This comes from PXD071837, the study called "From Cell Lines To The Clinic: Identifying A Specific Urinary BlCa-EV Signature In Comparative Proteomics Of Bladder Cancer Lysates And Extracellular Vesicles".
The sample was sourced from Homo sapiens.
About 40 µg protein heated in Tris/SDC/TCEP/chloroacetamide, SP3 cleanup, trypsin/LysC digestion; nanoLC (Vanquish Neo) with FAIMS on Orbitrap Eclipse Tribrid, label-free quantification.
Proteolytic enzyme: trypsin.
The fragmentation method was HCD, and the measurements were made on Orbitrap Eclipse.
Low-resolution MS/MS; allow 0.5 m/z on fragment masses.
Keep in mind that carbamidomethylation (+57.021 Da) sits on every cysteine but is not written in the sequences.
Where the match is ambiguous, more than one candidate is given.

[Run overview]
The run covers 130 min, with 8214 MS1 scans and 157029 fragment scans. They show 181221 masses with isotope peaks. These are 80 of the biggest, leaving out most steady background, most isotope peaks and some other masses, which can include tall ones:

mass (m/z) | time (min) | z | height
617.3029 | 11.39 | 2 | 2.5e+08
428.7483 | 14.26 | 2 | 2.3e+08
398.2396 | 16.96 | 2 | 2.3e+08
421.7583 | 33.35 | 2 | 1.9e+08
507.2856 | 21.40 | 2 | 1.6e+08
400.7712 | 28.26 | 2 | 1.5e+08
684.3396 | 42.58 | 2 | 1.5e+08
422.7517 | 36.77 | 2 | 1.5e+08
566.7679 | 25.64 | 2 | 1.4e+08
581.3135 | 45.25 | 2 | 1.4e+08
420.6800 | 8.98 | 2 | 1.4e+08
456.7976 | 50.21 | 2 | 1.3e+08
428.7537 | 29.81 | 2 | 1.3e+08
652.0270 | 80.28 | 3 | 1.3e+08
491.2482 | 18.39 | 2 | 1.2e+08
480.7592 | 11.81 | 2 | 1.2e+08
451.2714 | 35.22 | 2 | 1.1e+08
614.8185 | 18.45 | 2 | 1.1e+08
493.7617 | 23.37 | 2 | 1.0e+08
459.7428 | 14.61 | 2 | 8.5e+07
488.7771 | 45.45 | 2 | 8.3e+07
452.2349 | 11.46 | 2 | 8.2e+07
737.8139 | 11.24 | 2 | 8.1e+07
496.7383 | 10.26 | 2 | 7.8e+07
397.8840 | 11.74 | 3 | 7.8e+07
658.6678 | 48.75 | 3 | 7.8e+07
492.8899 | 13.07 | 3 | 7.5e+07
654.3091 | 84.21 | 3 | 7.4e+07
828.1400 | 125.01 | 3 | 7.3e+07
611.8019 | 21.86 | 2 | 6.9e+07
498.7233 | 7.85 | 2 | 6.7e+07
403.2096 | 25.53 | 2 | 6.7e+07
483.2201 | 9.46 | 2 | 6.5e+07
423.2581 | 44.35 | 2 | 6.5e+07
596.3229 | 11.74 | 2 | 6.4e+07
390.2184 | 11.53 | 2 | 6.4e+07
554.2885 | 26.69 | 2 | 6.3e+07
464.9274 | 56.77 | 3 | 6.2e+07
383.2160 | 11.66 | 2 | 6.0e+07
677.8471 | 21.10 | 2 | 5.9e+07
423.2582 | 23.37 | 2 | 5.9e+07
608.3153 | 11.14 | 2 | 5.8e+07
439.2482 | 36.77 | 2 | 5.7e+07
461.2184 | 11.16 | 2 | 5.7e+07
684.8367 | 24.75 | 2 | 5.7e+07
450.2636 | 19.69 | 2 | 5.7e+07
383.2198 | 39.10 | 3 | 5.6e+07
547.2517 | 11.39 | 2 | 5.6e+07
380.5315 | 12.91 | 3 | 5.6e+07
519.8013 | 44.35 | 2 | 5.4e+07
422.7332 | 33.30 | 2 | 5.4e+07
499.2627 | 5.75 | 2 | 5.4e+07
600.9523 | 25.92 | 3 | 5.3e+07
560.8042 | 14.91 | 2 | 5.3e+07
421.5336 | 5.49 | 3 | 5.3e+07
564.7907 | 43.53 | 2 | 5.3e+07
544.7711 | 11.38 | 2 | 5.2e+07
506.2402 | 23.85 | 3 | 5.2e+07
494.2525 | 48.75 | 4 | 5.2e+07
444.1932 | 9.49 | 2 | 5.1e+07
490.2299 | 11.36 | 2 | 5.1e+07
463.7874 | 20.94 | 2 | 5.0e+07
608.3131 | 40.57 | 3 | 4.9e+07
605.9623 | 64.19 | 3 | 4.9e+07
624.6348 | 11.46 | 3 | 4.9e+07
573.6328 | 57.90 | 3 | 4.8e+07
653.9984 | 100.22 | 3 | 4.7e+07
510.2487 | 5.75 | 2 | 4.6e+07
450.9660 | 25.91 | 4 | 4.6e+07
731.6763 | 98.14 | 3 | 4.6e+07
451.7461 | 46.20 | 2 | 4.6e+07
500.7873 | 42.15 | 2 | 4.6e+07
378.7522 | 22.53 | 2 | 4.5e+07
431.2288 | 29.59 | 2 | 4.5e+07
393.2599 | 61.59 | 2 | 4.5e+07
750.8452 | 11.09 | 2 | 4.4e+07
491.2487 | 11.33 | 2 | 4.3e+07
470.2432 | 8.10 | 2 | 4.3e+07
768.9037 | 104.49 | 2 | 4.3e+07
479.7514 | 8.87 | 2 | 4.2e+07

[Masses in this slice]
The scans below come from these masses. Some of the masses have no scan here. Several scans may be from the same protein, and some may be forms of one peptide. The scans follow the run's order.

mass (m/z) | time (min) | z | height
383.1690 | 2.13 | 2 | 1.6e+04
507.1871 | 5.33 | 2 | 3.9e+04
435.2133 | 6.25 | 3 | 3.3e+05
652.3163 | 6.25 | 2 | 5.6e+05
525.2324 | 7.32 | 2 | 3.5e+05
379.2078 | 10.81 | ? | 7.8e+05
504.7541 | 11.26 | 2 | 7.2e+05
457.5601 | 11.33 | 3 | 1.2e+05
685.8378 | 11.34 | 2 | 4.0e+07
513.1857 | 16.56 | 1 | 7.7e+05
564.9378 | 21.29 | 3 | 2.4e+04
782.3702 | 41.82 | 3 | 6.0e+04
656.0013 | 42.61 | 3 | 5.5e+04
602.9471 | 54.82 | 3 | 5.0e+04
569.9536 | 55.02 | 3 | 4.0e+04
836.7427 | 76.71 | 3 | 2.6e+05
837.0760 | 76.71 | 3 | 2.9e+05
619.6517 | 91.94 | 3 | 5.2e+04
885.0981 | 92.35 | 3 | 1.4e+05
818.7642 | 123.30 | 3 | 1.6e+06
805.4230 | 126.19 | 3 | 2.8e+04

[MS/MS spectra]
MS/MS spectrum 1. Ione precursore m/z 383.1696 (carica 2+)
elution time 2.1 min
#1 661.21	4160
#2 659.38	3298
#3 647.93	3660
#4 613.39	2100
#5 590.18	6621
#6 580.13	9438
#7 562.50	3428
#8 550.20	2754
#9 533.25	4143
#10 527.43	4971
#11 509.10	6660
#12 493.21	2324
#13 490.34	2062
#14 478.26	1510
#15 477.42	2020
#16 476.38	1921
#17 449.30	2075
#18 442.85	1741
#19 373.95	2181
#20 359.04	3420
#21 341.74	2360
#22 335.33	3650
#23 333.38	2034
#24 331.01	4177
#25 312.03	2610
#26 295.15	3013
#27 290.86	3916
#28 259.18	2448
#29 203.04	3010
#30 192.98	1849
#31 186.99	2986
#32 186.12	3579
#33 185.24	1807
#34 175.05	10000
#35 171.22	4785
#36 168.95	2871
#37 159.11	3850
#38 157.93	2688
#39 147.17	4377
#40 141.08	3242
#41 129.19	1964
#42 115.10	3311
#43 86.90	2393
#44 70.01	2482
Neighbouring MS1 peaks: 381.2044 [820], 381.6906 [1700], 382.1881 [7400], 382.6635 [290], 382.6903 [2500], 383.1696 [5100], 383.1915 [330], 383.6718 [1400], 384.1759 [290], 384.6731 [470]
Ions assigned: 175.05 = y1, 333.38 = y3, 493.21 = y4, 580.13 = y5, 290.86 = y5²⁺, 186.12 = b2, 259.18 = y2-NH3, 168.95 = b2-NH3, 86.90 = a1, 157.93 = a2 or y1-NH3, 373.95 = precursor-H2O²⁺
Top hit: NASCGTR 98%

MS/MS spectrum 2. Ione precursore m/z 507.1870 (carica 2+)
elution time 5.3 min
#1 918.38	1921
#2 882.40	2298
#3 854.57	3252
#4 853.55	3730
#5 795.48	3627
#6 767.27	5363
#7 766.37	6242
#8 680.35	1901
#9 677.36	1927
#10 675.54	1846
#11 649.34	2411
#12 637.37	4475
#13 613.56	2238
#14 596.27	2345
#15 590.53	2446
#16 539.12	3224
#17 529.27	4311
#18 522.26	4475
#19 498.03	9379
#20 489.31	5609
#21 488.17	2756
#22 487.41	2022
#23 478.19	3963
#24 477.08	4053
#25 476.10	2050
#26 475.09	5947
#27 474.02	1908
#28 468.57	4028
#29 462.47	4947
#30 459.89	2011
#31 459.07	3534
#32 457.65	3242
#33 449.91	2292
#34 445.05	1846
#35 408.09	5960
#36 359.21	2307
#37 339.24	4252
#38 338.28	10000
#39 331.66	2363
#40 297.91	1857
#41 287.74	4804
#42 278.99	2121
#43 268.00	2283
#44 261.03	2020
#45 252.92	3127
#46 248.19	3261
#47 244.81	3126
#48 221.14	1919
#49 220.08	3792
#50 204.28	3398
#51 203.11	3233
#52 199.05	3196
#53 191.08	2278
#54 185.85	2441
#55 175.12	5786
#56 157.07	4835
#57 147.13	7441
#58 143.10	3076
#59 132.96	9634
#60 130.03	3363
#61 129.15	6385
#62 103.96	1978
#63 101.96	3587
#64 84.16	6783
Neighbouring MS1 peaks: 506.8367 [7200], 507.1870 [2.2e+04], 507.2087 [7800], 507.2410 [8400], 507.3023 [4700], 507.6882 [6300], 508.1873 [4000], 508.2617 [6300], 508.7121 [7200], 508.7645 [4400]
Ions assigned: 147.13 = y1, 408.09 = y3, 522.26 = y4, 637.37 = y5, 766.37 = y6, 853.55 = y7, 129.15 = y1-H2O, 359.21 = b3-H2O, 132.96 = a1, 220.08 = a2, 248.19 = y2 or b2, 498.03 = precursor-H2O²⁺
Top hit: CSEDNCTK 99%

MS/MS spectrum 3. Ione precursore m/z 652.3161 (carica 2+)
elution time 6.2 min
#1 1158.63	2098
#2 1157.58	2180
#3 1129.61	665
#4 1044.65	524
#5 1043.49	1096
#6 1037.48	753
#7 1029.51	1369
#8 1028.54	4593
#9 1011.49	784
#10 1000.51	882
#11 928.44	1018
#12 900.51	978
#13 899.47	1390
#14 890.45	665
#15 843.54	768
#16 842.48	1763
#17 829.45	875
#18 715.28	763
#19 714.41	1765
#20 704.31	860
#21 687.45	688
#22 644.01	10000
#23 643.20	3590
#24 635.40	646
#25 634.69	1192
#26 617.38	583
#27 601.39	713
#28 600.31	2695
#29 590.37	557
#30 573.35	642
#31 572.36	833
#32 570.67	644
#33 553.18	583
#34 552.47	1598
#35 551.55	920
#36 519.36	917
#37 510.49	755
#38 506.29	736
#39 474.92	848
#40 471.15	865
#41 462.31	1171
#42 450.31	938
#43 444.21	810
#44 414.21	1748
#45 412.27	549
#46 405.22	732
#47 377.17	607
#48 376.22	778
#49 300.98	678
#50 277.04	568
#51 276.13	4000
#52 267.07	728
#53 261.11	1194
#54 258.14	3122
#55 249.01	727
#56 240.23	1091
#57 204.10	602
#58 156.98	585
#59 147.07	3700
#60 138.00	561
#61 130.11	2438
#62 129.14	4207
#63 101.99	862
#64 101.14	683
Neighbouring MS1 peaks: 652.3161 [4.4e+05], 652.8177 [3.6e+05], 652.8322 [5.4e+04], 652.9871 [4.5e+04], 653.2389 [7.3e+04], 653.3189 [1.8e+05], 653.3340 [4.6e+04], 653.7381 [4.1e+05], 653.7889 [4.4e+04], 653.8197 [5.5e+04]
Ions assigned: 147.07 = y1, 276.13 = y2, 405.22 = y3, 462.31 = y4, 590.37 = y5, 704.31 = y6, 890.45 = y8, 414.21 = b4, 600.31 = b6, 714.41 = b7, 842.48 = b8, 899.47 = b9, 450.31 = b9²⁺, 1028.54 = b10, 1157.58 = b11, 258.14 = y2-H2O, 444.21 = y4-H2O, 687.45 = y6-NH3, 1011.49 = b10-NH3, 129.14 = a1, 1000.51 = a10, 572.36 = y5-H2O or a6, 643.20 = precursor-H2O²⁺, 601.39 = b6 13C, 715.28 = b7 13C, 843.54 = b8 13C, 900.51 = b9 13C, 1029.51 = b10 13C
Top hit: RGSIGENQGEEK 99%

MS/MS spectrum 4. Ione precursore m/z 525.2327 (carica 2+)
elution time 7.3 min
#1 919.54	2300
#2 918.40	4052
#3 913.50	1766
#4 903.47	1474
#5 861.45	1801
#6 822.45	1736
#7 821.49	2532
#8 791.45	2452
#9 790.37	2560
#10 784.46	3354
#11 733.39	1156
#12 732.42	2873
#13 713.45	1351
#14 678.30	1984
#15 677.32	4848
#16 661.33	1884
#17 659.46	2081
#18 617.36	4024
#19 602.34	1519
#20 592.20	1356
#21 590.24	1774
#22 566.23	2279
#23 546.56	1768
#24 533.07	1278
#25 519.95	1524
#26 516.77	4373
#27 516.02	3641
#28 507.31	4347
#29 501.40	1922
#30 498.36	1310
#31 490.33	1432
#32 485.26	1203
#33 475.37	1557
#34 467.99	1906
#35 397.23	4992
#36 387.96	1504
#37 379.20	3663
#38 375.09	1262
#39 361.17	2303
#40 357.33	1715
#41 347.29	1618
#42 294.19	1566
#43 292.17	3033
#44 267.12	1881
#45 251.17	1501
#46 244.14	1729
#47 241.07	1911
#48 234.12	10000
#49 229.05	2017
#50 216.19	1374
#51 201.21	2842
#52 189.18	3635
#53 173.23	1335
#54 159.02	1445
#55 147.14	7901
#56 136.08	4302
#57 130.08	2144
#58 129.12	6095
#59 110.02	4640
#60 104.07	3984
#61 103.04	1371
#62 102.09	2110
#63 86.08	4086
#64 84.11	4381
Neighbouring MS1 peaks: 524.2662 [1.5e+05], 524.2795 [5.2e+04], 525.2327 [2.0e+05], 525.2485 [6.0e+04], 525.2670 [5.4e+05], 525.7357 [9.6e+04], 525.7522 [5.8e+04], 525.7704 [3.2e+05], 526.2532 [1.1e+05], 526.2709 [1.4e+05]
Ions assigned: 147.14 = y1, 347.29 = y3, 475.37 = y4, 617.36 = y6, 732.42 = y7, 861.45 = y8, 918.40 = y9, 189.18 = b2, 903.47 = b9, 129.12 = y1-H2O, 516.02 = precursor-H2O²⁺, 733.39 = y7 13C, 919.54 = y9 13C
Top hit: MGEDAAQAEK 99%

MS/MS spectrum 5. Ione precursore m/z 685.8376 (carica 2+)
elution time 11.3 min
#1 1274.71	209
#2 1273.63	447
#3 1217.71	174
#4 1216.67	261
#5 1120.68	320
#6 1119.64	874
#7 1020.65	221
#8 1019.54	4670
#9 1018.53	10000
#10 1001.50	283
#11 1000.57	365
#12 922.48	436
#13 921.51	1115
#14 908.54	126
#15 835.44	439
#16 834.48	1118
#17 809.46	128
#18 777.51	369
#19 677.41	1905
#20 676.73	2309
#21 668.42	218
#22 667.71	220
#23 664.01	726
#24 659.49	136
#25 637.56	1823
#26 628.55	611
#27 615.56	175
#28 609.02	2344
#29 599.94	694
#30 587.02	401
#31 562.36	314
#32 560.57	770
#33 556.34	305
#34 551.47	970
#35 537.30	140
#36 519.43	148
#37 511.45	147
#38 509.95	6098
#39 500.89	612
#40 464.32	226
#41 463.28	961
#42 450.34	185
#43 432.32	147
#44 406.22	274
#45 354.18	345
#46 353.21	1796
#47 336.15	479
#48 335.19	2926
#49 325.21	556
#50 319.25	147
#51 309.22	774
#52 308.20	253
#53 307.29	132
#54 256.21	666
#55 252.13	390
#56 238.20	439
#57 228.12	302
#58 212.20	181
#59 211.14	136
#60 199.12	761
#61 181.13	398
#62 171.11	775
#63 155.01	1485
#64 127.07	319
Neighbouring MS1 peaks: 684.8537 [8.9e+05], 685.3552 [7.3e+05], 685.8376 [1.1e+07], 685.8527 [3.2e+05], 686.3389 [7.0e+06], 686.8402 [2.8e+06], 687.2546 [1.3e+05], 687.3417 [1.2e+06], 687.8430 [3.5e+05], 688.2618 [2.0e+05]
Ions assigned: 319.25 = y3, 406.22 = y4, 463.28 = y5, 562.36 = y6, 777.51 = y8, 834.48 = y9, 921.51 = y10, 1018.53 = y11, 509.95 = y11²⁺, 1119.64 = y12, 560.57 = y12²⁺, 1216.67 = y13, 609.02 = y13²⁺, 1273.63 = y14, 637.56 = y14²⁺, 155.01 = b2, 252.13 = b3, 353.21 = b4, 450.34 = b5, 537.30 = b6, 809.46 = b9, 908.54 = b10, 1000.57 = y11-H2O, 551.47 = y12-H2O²⁺, 335.19 = b4-H2O, 432.32 = b5-H2O, 127.07 = a2, 325.21 = a4, 676.73 = precursor-H2O²⁺, 354.18 = b4 13C, 464.32 = y5 13C, 835.44 = y9 13C, 922.48 = y10 13C, 1019.54 = y11 13C, 1120.68 = y12 13C, 1217.71 = y13 13C, 1274.71 = y14 13C
Top hit: PGPTPSGTNVGSSGR 99%

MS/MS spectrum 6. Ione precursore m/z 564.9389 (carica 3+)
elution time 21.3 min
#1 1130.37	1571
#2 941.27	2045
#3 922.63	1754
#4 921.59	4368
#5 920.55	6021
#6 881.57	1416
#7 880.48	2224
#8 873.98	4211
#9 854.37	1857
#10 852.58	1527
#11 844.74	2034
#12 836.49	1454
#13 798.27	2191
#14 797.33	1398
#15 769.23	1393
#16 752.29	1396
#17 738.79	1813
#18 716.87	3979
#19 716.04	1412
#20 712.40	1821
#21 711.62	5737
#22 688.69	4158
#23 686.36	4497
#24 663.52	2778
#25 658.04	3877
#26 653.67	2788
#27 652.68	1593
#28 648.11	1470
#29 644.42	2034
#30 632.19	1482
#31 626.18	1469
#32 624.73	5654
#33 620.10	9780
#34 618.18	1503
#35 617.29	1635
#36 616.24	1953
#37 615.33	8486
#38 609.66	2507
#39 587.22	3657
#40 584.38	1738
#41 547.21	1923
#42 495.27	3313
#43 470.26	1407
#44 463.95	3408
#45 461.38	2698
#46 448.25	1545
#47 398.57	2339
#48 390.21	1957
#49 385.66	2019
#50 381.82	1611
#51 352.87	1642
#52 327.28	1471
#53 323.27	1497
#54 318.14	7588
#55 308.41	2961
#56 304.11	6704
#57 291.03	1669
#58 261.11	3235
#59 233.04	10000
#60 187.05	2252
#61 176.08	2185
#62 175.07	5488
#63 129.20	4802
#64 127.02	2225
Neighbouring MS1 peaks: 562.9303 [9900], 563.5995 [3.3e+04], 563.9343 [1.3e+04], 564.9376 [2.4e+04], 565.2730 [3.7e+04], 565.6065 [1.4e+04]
Ions assigned: 175.07 = y1, 304.11 = y2, 615.33 = y5, 752.29 = y6, 920.55 = y8, 624.73 = y11²⁺, 652.68 = y12²⁺, 688.69 = y13²⁺, 716.87 = y14²⁺, 798.27 = y15²⁺, 261.11 = b2, 318.14 = b3, 626.18 = b7-H2O, 686.36 = b14-H2O²⁺, 233.04 = a2, 616.24 = y5 13C, 921.59 = y8 13C
Top hit: PYGAGPTEPAHPVDER 99%

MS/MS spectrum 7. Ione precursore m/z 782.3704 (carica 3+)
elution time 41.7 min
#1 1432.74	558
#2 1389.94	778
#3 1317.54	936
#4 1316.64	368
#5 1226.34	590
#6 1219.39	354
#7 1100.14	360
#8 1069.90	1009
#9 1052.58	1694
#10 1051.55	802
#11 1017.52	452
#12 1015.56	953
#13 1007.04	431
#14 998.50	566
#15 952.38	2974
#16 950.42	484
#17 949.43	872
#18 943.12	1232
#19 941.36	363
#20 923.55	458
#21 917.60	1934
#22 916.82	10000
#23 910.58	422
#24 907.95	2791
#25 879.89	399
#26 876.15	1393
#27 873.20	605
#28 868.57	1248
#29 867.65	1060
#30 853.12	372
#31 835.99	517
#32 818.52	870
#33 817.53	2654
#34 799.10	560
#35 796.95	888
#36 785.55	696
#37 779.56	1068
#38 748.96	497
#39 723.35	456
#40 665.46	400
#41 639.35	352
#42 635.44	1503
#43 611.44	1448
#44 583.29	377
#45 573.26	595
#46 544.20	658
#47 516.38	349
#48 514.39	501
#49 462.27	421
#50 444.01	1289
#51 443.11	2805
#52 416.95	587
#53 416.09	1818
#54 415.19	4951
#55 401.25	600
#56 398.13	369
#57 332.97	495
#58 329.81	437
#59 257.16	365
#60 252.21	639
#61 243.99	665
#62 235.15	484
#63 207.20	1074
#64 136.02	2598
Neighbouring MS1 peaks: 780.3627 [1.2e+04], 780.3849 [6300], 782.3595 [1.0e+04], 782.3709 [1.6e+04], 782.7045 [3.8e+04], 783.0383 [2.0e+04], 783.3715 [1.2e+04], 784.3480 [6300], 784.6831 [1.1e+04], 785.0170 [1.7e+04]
Ions assigned: 1051.55 = y9, 1316.64 = y11, 916.82 = y16²⁺, 514.39 = b5, 1100.14 = b20²⁺, 257.16 = y2-H2O, 252.21 = a3, 415.19 = a4, 443.11 = b4 or y4, 611.44 = b6 or y16³⁺, 635.44 = y17³⁺ or b17³⁺, 817.53 = y7 or y14²⁺, 943.12 = b17-H2O²⁺ or y17-H2O²⁺, 952.38 = y17²⁺ or b17²⁺, 136.02 = imm(Y)
Top hit: [Gln->pyro-Glu]-QPAYAPTTTDHQPHPNYPAQK 90%

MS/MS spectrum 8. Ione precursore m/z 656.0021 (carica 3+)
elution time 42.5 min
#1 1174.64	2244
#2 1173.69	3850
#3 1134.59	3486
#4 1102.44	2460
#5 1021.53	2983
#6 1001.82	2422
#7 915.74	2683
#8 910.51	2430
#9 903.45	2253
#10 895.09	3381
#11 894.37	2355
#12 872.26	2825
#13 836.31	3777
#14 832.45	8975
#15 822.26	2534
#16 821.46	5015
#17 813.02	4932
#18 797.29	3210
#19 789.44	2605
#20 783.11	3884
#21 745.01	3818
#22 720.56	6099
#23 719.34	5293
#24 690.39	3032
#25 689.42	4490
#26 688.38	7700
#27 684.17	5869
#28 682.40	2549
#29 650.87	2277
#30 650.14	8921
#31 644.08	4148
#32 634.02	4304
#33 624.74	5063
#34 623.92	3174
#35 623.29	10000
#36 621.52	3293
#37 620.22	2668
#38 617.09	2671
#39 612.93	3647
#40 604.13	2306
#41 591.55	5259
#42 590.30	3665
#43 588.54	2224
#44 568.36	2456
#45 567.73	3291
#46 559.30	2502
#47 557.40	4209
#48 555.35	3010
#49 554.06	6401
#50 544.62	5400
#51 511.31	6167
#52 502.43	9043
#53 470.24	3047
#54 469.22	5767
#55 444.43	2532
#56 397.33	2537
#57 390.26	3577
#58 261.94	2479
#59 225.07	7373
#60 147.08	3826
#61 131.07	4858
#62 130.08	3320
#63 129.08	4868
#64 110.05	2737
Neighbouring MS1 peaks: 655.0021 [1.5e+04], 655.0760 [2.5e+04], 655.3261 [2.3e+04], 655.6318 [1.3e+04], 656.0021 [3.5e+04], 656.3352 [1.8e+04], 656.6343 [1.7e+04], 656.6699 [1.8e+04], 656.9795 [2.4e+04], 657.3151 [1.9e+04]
Ions assigned: 147.08 = y1, 390.26 = y3, 620.22 = y5, 719.34 = y6, 832.45 = y7, 1173.69 = y11, 225.07 = b2, 397.33 = b7²⁺, 1021.53 = b10, 511.31 = b10²⁺, 1134.59 = b11, 567.73 = b11²⁺, 624.74 = b12²⁺, 910.51 = b17²⁺, 129.08 = y1-H2O, 650.14 = precursor-H2O³⁺, 110.05 = imm(H), 1174.64 = y11 13C
Top hit: SHDLKPN[Deamidated]GGNILVTEENK 65%; or SHDLKPNGGN[Deamidated]ILVTEENK 25%
The peaks do not settle the modification site.

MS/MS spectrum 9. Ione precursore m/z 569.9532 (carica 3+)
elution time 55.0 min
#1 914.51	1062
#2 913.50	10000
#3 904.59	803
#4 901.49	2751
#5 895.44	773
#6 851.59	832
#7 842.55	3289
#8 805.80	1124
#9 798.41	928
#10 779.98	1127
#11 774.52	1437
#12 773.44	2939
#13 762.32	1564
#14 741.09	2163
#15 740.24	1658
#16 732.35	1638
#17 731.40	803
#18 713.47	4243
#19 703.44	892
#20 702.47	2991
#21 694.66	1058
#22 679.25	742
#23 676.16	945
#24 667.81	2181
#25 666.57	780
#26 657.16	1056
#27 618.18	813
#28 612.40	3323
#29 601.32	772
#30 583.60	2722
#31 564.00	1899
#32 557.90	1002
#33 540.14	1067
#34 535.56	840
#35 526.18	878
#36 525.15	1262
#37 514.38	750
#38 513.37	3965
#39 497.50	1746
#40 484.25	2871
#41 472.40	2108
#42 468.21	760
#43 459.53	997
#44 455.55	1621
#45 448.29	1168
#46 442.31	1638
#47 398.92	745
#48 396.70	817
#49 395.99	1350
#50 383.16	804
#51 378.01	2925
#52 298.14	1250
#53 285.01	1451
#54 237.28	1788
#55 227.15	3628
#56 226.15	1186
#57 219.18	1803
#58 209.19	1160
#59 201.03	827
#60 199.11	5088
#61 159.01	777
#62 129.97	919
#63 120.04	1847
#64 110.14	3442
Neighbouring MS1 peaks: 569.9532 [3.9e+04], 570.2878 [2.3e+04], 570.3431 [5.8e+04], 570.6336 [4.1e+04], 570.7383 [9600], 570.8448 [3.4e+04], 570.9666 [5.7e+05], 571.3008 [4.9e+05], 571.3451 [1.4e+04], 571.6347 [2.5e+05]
Ions assigned: 472.40 = y4, 601.32 = y5, 702.47 = y6, 773.44 = y7, 583.60 = y11²⁺, 657.16 = y12²⁺, 484.25 = y13³⁺, 395.99 = b3, 798.41 = b7, 468.21 = b8²⁺, 732.35 = b13²⁺, 525.15 = b4-H2O, 666.57 = b12-H2O²⁺, 110.14 = imm(H), 120.04 = imm(F), 703.44 = y6 13C, 774.52 = y7 13C
Top hit: EEHFPSAHATEILAR 99%

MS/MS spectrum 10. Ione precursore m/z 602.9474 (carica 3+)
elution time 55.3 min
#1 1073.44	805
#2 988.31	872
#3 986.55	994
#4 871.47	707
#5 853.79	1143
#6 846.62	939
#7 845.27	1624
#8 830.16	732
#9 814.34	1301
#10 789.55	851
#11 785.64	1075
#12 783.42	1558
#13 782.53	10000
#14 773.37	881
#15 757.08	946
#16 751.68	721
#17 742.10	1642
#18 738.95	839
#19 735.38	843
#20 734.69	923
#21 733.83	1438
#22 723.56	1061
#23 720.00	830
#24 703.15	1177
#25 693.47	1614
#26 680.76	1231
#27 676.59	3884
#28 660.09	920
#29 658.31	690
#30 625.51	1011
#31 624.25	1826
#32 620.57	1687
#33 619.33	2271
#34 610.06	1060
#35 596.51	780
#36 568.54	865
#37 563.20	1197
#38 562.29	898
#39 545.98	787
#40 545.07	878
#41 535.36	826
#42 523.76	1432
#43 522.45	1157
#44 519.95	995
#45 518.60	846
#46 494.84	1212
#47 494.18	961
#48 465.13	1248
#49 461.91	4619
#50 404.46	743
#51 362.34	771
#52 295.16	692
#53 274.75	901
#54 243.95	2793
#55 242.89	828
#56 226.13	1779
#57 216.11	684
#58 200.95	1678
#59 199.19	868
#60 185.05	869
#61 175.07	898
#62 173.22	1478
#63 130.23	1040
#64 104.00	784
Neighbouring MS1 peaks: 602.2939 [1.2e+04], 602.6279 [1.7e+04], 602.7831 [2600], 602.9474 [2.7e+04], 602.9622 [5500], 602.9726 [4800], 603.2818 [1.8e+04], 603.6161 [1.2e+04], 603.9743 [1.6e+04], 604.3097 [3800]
Ions assigned: 175.07 = y1, 461.91 = y7²⁺, 563.20 = y9²⁺, 676.59 = y11²⁺, 733.83 = y12²⁺, 782.53 = y13²⁺, 243.95 = b2, 226.13 = b2-H2O, 216.11 = a2, 619.33 = y5 or y10²⁺, 773.37 = b13²⁺ or y13-H2O²⁺
Top hit: ENPDNLSDFREEVSR 99%

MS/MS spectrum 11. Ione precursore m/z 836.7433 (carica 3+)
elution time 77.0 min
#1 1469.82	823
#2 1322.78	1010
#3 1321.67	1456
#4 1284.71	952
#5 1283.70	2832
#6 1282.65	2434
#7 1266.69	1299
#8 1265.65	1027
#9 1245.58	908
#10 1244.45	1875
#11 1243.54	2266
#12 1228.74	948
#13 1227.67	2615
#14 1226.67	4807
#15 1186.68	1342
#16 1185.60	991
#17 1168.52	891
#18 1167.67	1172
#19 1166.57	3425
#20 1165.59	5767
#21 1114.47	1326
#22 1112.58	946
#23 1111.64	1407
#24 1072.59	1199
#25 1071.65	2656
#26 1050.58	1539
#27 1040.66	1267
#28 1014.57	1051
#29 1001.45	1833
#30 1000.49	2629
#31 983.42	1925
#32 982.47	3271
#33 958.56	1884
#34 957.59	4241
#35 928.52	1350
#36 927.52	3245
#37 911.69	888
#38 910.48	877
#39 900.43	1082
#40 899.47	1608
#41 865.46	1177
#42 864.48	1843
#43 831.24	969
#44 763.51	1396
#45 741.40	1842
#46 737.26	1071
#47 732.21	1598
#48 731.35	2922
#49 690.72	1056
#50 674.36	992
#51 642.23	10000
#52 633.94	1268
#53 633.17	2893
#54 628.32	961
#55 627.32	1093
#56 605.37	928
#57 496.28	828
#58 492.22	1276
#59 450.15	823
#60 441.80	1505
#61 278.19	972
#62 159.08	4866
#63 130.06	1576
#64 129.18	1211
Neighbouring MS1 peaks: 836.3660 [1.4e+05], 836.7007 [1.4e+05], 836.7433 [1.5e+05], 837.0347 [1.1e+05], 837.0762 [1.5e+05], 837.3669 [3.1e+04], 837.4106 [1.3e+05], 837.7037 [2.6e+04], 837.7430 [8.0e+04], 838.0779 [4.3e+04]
Ions assigned: 674.36 = y5, 731.35 = y6, 957.59 = y8, 1014.57 = y9, 1071.65 = y10, 1185.60 = y11, 1282.65 = y12, 642.23 = y12²⁺, 627.32 = b6, 741.40 = b7, 927.52 = b8, 1040.66 = b9, 1111.64 = b10, 1226.67 = b11, 982.47 = b19²⁺, 1265.65 = y12-NH3, 910.48 = b8-NH3, 159.08 = imm(W), 732.21 = y6 13C, 928.52 = b8 13C, 958.56 = y8 13C, 1072.59 = y10 13C, 1112.58 = b10 13C, 1227.67 = b11 13C
Top hit: KIDAAQNWLADPNGGPEGEEQIR 99%

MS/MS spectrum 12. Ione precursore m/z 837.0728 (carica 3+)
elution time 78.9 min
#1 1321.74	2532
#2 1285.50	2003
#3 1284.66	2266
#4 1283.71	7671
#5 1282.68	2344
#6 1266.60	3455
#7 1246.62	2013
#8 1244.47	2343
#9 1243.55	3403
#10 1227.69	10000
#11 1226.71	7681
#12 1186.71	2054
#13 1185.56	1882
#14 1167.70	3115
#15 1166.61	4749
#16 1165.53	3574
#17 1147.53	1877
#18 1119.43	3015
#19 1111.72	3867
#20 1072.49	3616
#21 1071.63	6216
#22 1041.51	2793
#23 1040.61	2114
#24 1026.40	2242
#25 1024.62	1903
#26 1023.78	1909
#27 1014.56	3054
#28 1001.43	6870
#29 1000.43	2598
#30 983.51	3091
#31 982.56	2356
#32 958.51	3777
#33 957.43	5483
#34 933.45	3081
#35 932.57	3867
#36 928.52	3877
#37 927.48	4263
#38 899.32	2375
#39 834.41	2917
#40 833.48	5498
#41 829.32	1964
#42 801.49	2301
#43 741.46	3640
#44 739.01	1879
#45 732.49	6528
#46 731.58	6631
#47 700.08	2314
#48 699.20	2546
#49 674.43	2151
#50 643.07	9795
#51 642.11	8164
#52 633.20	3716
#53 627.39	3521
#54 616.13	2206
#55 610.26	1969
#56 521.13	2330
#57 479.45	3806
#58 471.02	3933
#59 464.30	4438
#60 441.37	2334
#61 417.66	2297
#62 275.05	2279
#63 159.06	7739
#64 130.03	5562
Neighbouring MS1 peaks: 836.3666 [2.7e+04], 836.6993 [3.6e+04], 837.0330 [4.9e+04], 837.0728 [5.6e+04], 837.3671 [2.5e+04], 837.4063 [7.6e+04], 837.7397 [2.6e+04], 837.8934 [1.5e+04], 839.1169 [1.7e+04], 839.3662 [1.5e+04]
Relative to scan 11, this peptide measures about 0.99 Da heavier. Recurring here: scan 11's b8, b9, b11, y5, y6, y8, y9 and y10.
Ions assigned: 674.43 = y5, 731.58 = y6, 957.43 = y8, 479.45 = y8²⁺, 1014.56 = y9, 1071.63 = y10, 1186.71 = y11, 1283.71 = y12, 1041.51 = y19²⁺, 627.39 = b6, 741.46 = b7, 927.48 = b8, 464.30 = b8²⁺, 1040.61 = b9, 521.13 = b9²⁺, 1226.71 = b11, 1111.72 = b10 or b21²⁺, 159.06 = imm(W), 958.51 = y8 13C, 1072.49 = y10 13C, 1284.66 = y12 13C
Top hit: KIDAAQNWLADPN[Deamidated]GGPEGEEQIR 90%

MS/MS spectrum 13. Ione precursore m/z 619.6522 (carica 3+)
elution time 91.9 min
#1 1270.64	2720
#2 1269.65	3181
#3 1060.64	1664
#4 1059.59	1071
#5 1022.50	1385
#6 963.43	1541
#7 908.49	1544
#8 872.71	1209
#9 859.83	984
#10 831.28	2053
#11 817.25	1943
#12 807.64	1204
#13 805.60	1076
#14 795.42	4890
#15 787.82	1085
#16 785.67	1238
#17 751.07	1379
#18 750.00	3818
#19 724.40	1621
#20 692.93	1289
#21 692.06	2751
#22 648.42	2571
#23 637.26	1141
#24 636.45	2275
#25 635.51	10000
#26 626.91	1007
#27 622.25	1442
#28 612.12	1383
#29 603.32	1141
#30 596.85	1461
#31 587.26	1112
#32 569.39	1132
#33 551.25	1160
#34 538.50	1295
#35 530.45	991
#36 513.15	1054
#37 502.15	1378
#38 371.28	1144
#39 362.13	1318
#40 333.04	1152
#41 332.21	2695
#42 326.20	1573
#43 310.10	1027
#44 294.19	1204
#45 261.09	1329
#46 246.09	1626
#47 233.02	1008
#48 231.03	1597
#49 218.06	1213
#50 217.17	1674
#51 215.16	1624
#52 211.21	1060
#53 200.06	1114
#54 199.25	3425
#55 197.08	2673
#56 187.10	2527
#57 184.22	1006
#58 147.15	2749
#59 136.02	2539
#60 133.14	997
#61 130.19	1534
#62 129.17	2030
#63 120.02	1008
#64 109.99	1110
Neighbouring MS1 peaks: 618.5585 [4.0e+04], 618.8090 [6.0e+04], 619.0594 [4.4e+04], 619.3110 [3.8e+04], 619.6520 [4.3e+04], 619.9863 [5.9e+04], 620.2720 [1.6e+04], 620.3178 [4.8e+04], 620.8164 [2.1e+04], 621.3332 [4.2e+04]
Ions assigned: 147.15 = y1, 246.09 = y2, 551.25 = y5, 648.42 = y6, 1059.59 = y9, 530.45 = y9²⁺, 1269.65 = y11, 635.51 = y11²⁺, 692.06 = y12²⁺, 872.71 = y15²⁺, 215.16 = b2, 129.17 = y1-H2O, 326.20 = b3-H2O, 187.10 = a2, 197.08 = b2-H2O or y3²⁺, 109.99 = imm(H), 120.02 = imm(F), 1270.64 = y11 13C
Top hit: LTEMIPLCNHPASFVK 99%

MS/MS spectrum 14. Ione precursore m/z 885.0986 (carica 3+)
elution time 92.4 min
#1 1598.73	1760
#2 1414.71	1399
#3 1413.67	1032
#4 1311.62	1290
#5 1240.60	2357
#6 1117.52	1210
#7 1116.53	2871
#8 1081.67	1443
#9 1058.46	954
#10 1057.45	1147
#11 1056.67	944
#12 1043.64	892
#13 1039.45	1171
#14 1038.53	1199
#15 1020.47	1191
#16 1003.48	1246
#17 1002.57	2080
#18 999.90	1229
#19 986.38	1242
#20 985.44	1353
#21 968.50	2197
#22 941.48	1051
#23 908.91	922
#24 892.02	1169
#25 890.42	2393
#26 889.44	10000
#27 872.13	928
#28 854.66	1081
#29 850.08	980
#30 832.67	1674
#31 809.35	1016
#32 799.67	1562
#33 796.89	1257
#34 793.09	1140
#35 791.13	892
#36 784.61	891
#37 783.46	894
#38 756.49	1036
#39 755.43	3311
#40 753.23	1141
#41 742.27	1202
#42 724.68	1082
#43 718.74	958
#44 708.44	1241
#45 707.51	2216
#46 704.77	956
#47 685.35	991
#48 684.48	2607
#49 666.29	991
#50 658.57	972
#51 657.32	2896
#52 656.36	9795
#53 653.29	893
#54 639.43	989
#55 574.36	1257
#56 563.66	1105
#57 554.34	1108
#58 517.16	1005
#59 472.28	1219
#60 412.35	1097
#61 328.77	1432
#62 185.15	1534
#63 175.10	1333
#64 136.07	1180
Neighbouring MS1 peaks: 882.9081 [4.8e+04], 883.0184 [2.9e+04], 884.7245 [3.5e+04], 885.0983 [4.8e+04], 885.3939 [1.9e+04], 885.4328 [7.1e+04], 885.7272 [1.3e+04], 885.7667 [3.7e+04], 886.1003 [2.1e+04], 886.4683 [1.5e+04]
Ions assigned: 175.10 = y1, 832.67 = y7, 889.44 = y8, 1002.57 = y9, 1116.53 = y10, 1413.67 = y13, 707.51 = y13²⁺, 799.67 = y15²⁺, 850.08 = y16²⁺, 185.15 = b2, 684.48 = b7, 1056.67 = b11, 1240.60 = b13, 968.50 = b20²⁺, 666.29 = b7-H2O, 1038.53 = b11-H2O, 656.36 = a7, 985.44 = y19²⁺ or y9-NH3, 685.35 = b7 13C, 890.42 = y8 13C, 1003.48 = y9 13C, 1117.52 = y10 13C
Top hit: PSSPSPMPSSTPSPSLNLGNTEEAIR 90%

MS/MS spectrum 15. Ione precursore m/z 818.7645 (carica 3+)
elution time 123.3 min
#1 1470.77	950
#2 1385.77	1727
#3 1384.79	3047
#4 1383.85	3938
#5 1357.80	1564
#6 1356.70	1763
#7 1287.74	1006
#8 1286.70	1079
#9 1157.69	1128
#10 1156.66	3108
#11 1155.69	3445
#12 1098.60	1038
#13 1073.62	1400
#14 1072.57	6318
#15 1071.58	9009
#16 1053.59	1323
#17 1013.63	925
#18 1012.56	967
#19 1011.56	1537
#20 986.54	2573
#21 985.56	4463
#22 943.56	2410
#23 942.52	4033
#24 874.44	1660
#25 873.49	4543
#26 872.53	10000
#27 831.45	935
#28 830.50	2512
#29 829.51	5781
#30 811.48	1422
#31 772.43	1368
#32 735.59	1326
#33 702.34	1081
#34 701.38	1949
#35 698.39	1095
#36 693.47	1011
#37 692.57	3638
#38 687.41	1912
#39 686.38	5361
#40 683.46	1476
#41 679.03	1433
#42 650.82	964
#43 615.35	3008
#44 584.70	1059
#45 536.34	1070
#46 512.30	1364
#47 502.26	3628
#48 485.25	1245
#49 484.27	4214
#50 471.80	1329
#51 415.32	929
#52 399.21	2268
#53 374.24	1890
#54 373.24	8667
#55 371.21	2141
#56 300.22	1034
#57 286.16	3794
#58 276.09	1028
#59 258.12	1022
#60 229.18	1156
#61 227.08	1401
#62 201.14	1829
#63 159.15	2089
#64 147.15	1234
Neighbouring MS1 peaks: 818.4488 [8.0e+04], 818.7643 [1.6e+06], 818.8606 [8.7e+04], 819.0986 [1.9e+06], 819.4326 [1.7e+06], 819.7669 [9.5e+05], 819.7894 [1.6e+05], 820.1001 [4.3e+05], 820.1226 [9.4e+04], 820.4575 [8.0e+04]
Ions assigned: 147.15 = y1, 276.09 = y2, 373.24 = y3, 502.26 = y4, 615.35 = y5, 686.38 = y6, 872.53 = y7, 985.56 = y8, 1098.60 = y9, 1155.69 = y10, 1286.70 = y11, 1383.85 = y12, 692.57 = y12²⁺, 701.38 = b8, 772.43 = b9, 829.51 = b10, 415.32 = b10²⁺, 942.52 = b11, 471.80 = b11²⁺, 1071.58 = b12, 584.70 = b13²⁺, 650.82 = b14²⁺, 1356.70 = b15, 679.03 = b15²⁺, 735.59 = b16²⁺, 258.12 = y2-H2O, 484.27 = y4-H2O, 811.48 = b10-H2O, 1053.59 = b12-H2O, 536.34 = b7-H2O or b12²⁺, 683.46 = b8-H2O or y12-H2O²⁺, 159.15 = imm(W), 374.24 = y3 13C, 687.41 = y6 13C, 702.34 = b8 13C, 830.50 = b10 13C, 873.49 = y7 13C, 943.56 = b11 13C, 986.54 = y8 13C, 1072.57 = b12 13C, 1156.66 = y10 13C, 1287.74 = y11 13C, 1357.80 = b15 13C, 1384.79 = y12 13C
Top hit: APALGGSFAGLEPMGLLWALEPEK 98%

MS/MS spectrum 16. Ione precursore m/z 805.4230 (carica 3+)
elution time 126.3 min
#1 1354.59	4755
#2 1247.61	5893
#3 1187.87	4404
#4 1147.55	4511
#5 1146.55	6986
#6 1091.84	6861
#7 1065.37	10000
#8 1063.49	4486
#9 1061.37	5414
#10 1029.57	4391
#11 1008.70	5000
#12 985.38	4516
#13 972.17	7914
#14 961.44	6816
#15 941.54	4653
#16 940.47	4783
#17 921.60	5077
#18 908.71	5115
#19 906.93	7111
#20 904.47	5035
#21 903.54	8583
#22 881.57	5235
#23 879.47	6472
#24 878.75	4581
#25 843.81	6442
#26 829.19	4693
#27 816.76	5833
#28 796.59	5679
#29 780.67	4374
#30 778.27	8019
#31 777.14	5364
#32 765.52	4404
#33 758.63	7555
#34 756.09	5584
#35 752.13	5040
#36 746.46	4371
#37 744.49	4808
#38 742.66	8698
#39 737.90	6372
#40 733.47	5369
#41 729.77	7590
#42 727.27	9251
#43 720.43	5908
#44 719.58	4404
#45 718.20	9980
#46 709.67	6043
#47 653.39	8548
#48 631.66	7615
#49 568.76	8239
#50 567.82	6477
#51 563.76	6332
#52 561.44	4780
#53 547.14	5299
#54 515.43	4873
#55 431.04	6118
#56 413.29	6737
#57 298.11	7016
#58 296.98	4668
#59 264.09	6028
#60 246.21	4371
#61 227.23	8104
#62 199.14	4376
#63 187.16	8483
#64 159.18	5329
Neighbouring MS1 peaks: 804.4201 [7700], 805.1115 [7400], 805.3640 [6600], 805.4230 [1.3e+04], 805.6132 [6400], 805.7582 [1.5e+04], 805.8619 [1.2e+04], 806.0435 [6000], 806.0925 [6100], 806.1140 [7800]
Ions assigned: 879.47 = y15²⁺, 1065.37 = y18²⁺, 908.71 = b15²⁺, 187.16 = b3²⁺ or y3²⁺, 159.18 = imm(W)
Top hit: ERSERVALCNWAELTPELLK 55%; or IITILEEEVQVSVCGLYTYGK 10%
Different peptides fit this precursor.

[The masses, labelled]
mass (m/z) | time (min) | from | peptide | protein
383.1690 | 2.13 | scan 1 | NASCGTR | SEC61B
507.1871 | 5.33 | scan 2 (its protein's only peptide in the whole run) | CSEDNCTK | ZNF143 (rests on one peptide)
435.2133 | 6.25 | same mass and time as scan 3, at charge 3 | RGSIGENQGEEK | a variant or close relative of CALD1
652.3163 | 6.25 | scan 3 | RGSIGENQGEEK | a variant or close relative of CALD1
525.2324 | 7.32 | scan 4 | MGEDAAQAEK | CAVIN2
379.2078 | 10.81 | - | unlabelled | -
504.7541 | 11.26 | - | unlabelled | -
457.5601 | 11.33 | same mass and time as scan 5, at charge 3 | PGPTPSGTNVGSSGR | SEC61B
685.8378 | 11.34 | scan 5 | PGPTPSGTNVGSSGR | SEC61B
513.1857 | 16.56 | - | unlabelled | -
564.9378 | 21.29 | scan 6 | PYGAGPTEPAHPVDER | FIGNL1
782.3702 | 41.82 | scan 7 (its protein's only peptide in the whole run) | [Gln->pyro-Glu]-QPAYAPTTTDHQPHPNYPAQK | ZMYND8 (or a close relative) (rests on one peptide)
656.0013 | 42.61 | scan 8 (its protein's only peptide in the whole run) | SHDLKPN[Deamidated]GGNILVTEENK (site uncertain) | ITCH (rests on one peptide)
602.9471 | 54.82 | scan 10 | ENPDNLSDFREEVSR | CALHM2
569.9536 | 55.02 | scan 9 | EEHFPSAHATEILAR | CALHM2
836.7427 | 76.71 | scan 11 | KIDAAQNWLADPNGGPEGEEQIR | VCL
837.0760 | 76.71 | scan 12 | KIDAAQNWLADPN[Deamidated]GGPEGEEQIR | VCL
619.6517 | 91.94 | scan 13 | LTEMIPLCNHPASFVK | FASTKD1
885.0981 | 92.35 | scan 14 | PSSPSPMPSSTPSPSLNLGNTEEAIR | CAVIN2
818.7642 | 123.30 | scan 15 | APALGGSFAGLEPMGLLWALEPEK | ACOT1 (or a close relative)
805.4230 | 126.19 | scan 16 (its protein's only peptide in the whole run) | ERSERVALCNWAELTPELLK (uncertain) | ROPN1B, if the peptide is right (rests on one peptide)

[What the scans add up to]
- Scans 1 and 5: 2 peptides of Protein transport protein Sec61 subunit beta (SEC61B, P60468). These scans cover residues 2-16 and 36-42 of its 96 residues.
- Scans 4 and 14: 2 peptides of Caveolae-associated protein 2 (CAVIN2, O95810). These scans cover residues 1-10 and 23-48 of its 425 residues.
- Scans 9 and 10: 2 peptides of Calcium homeostasis modulator protein 2 (CALHM2, Q9HA72). These scans cover residues 145-159 and 164-178 of its 323 residues.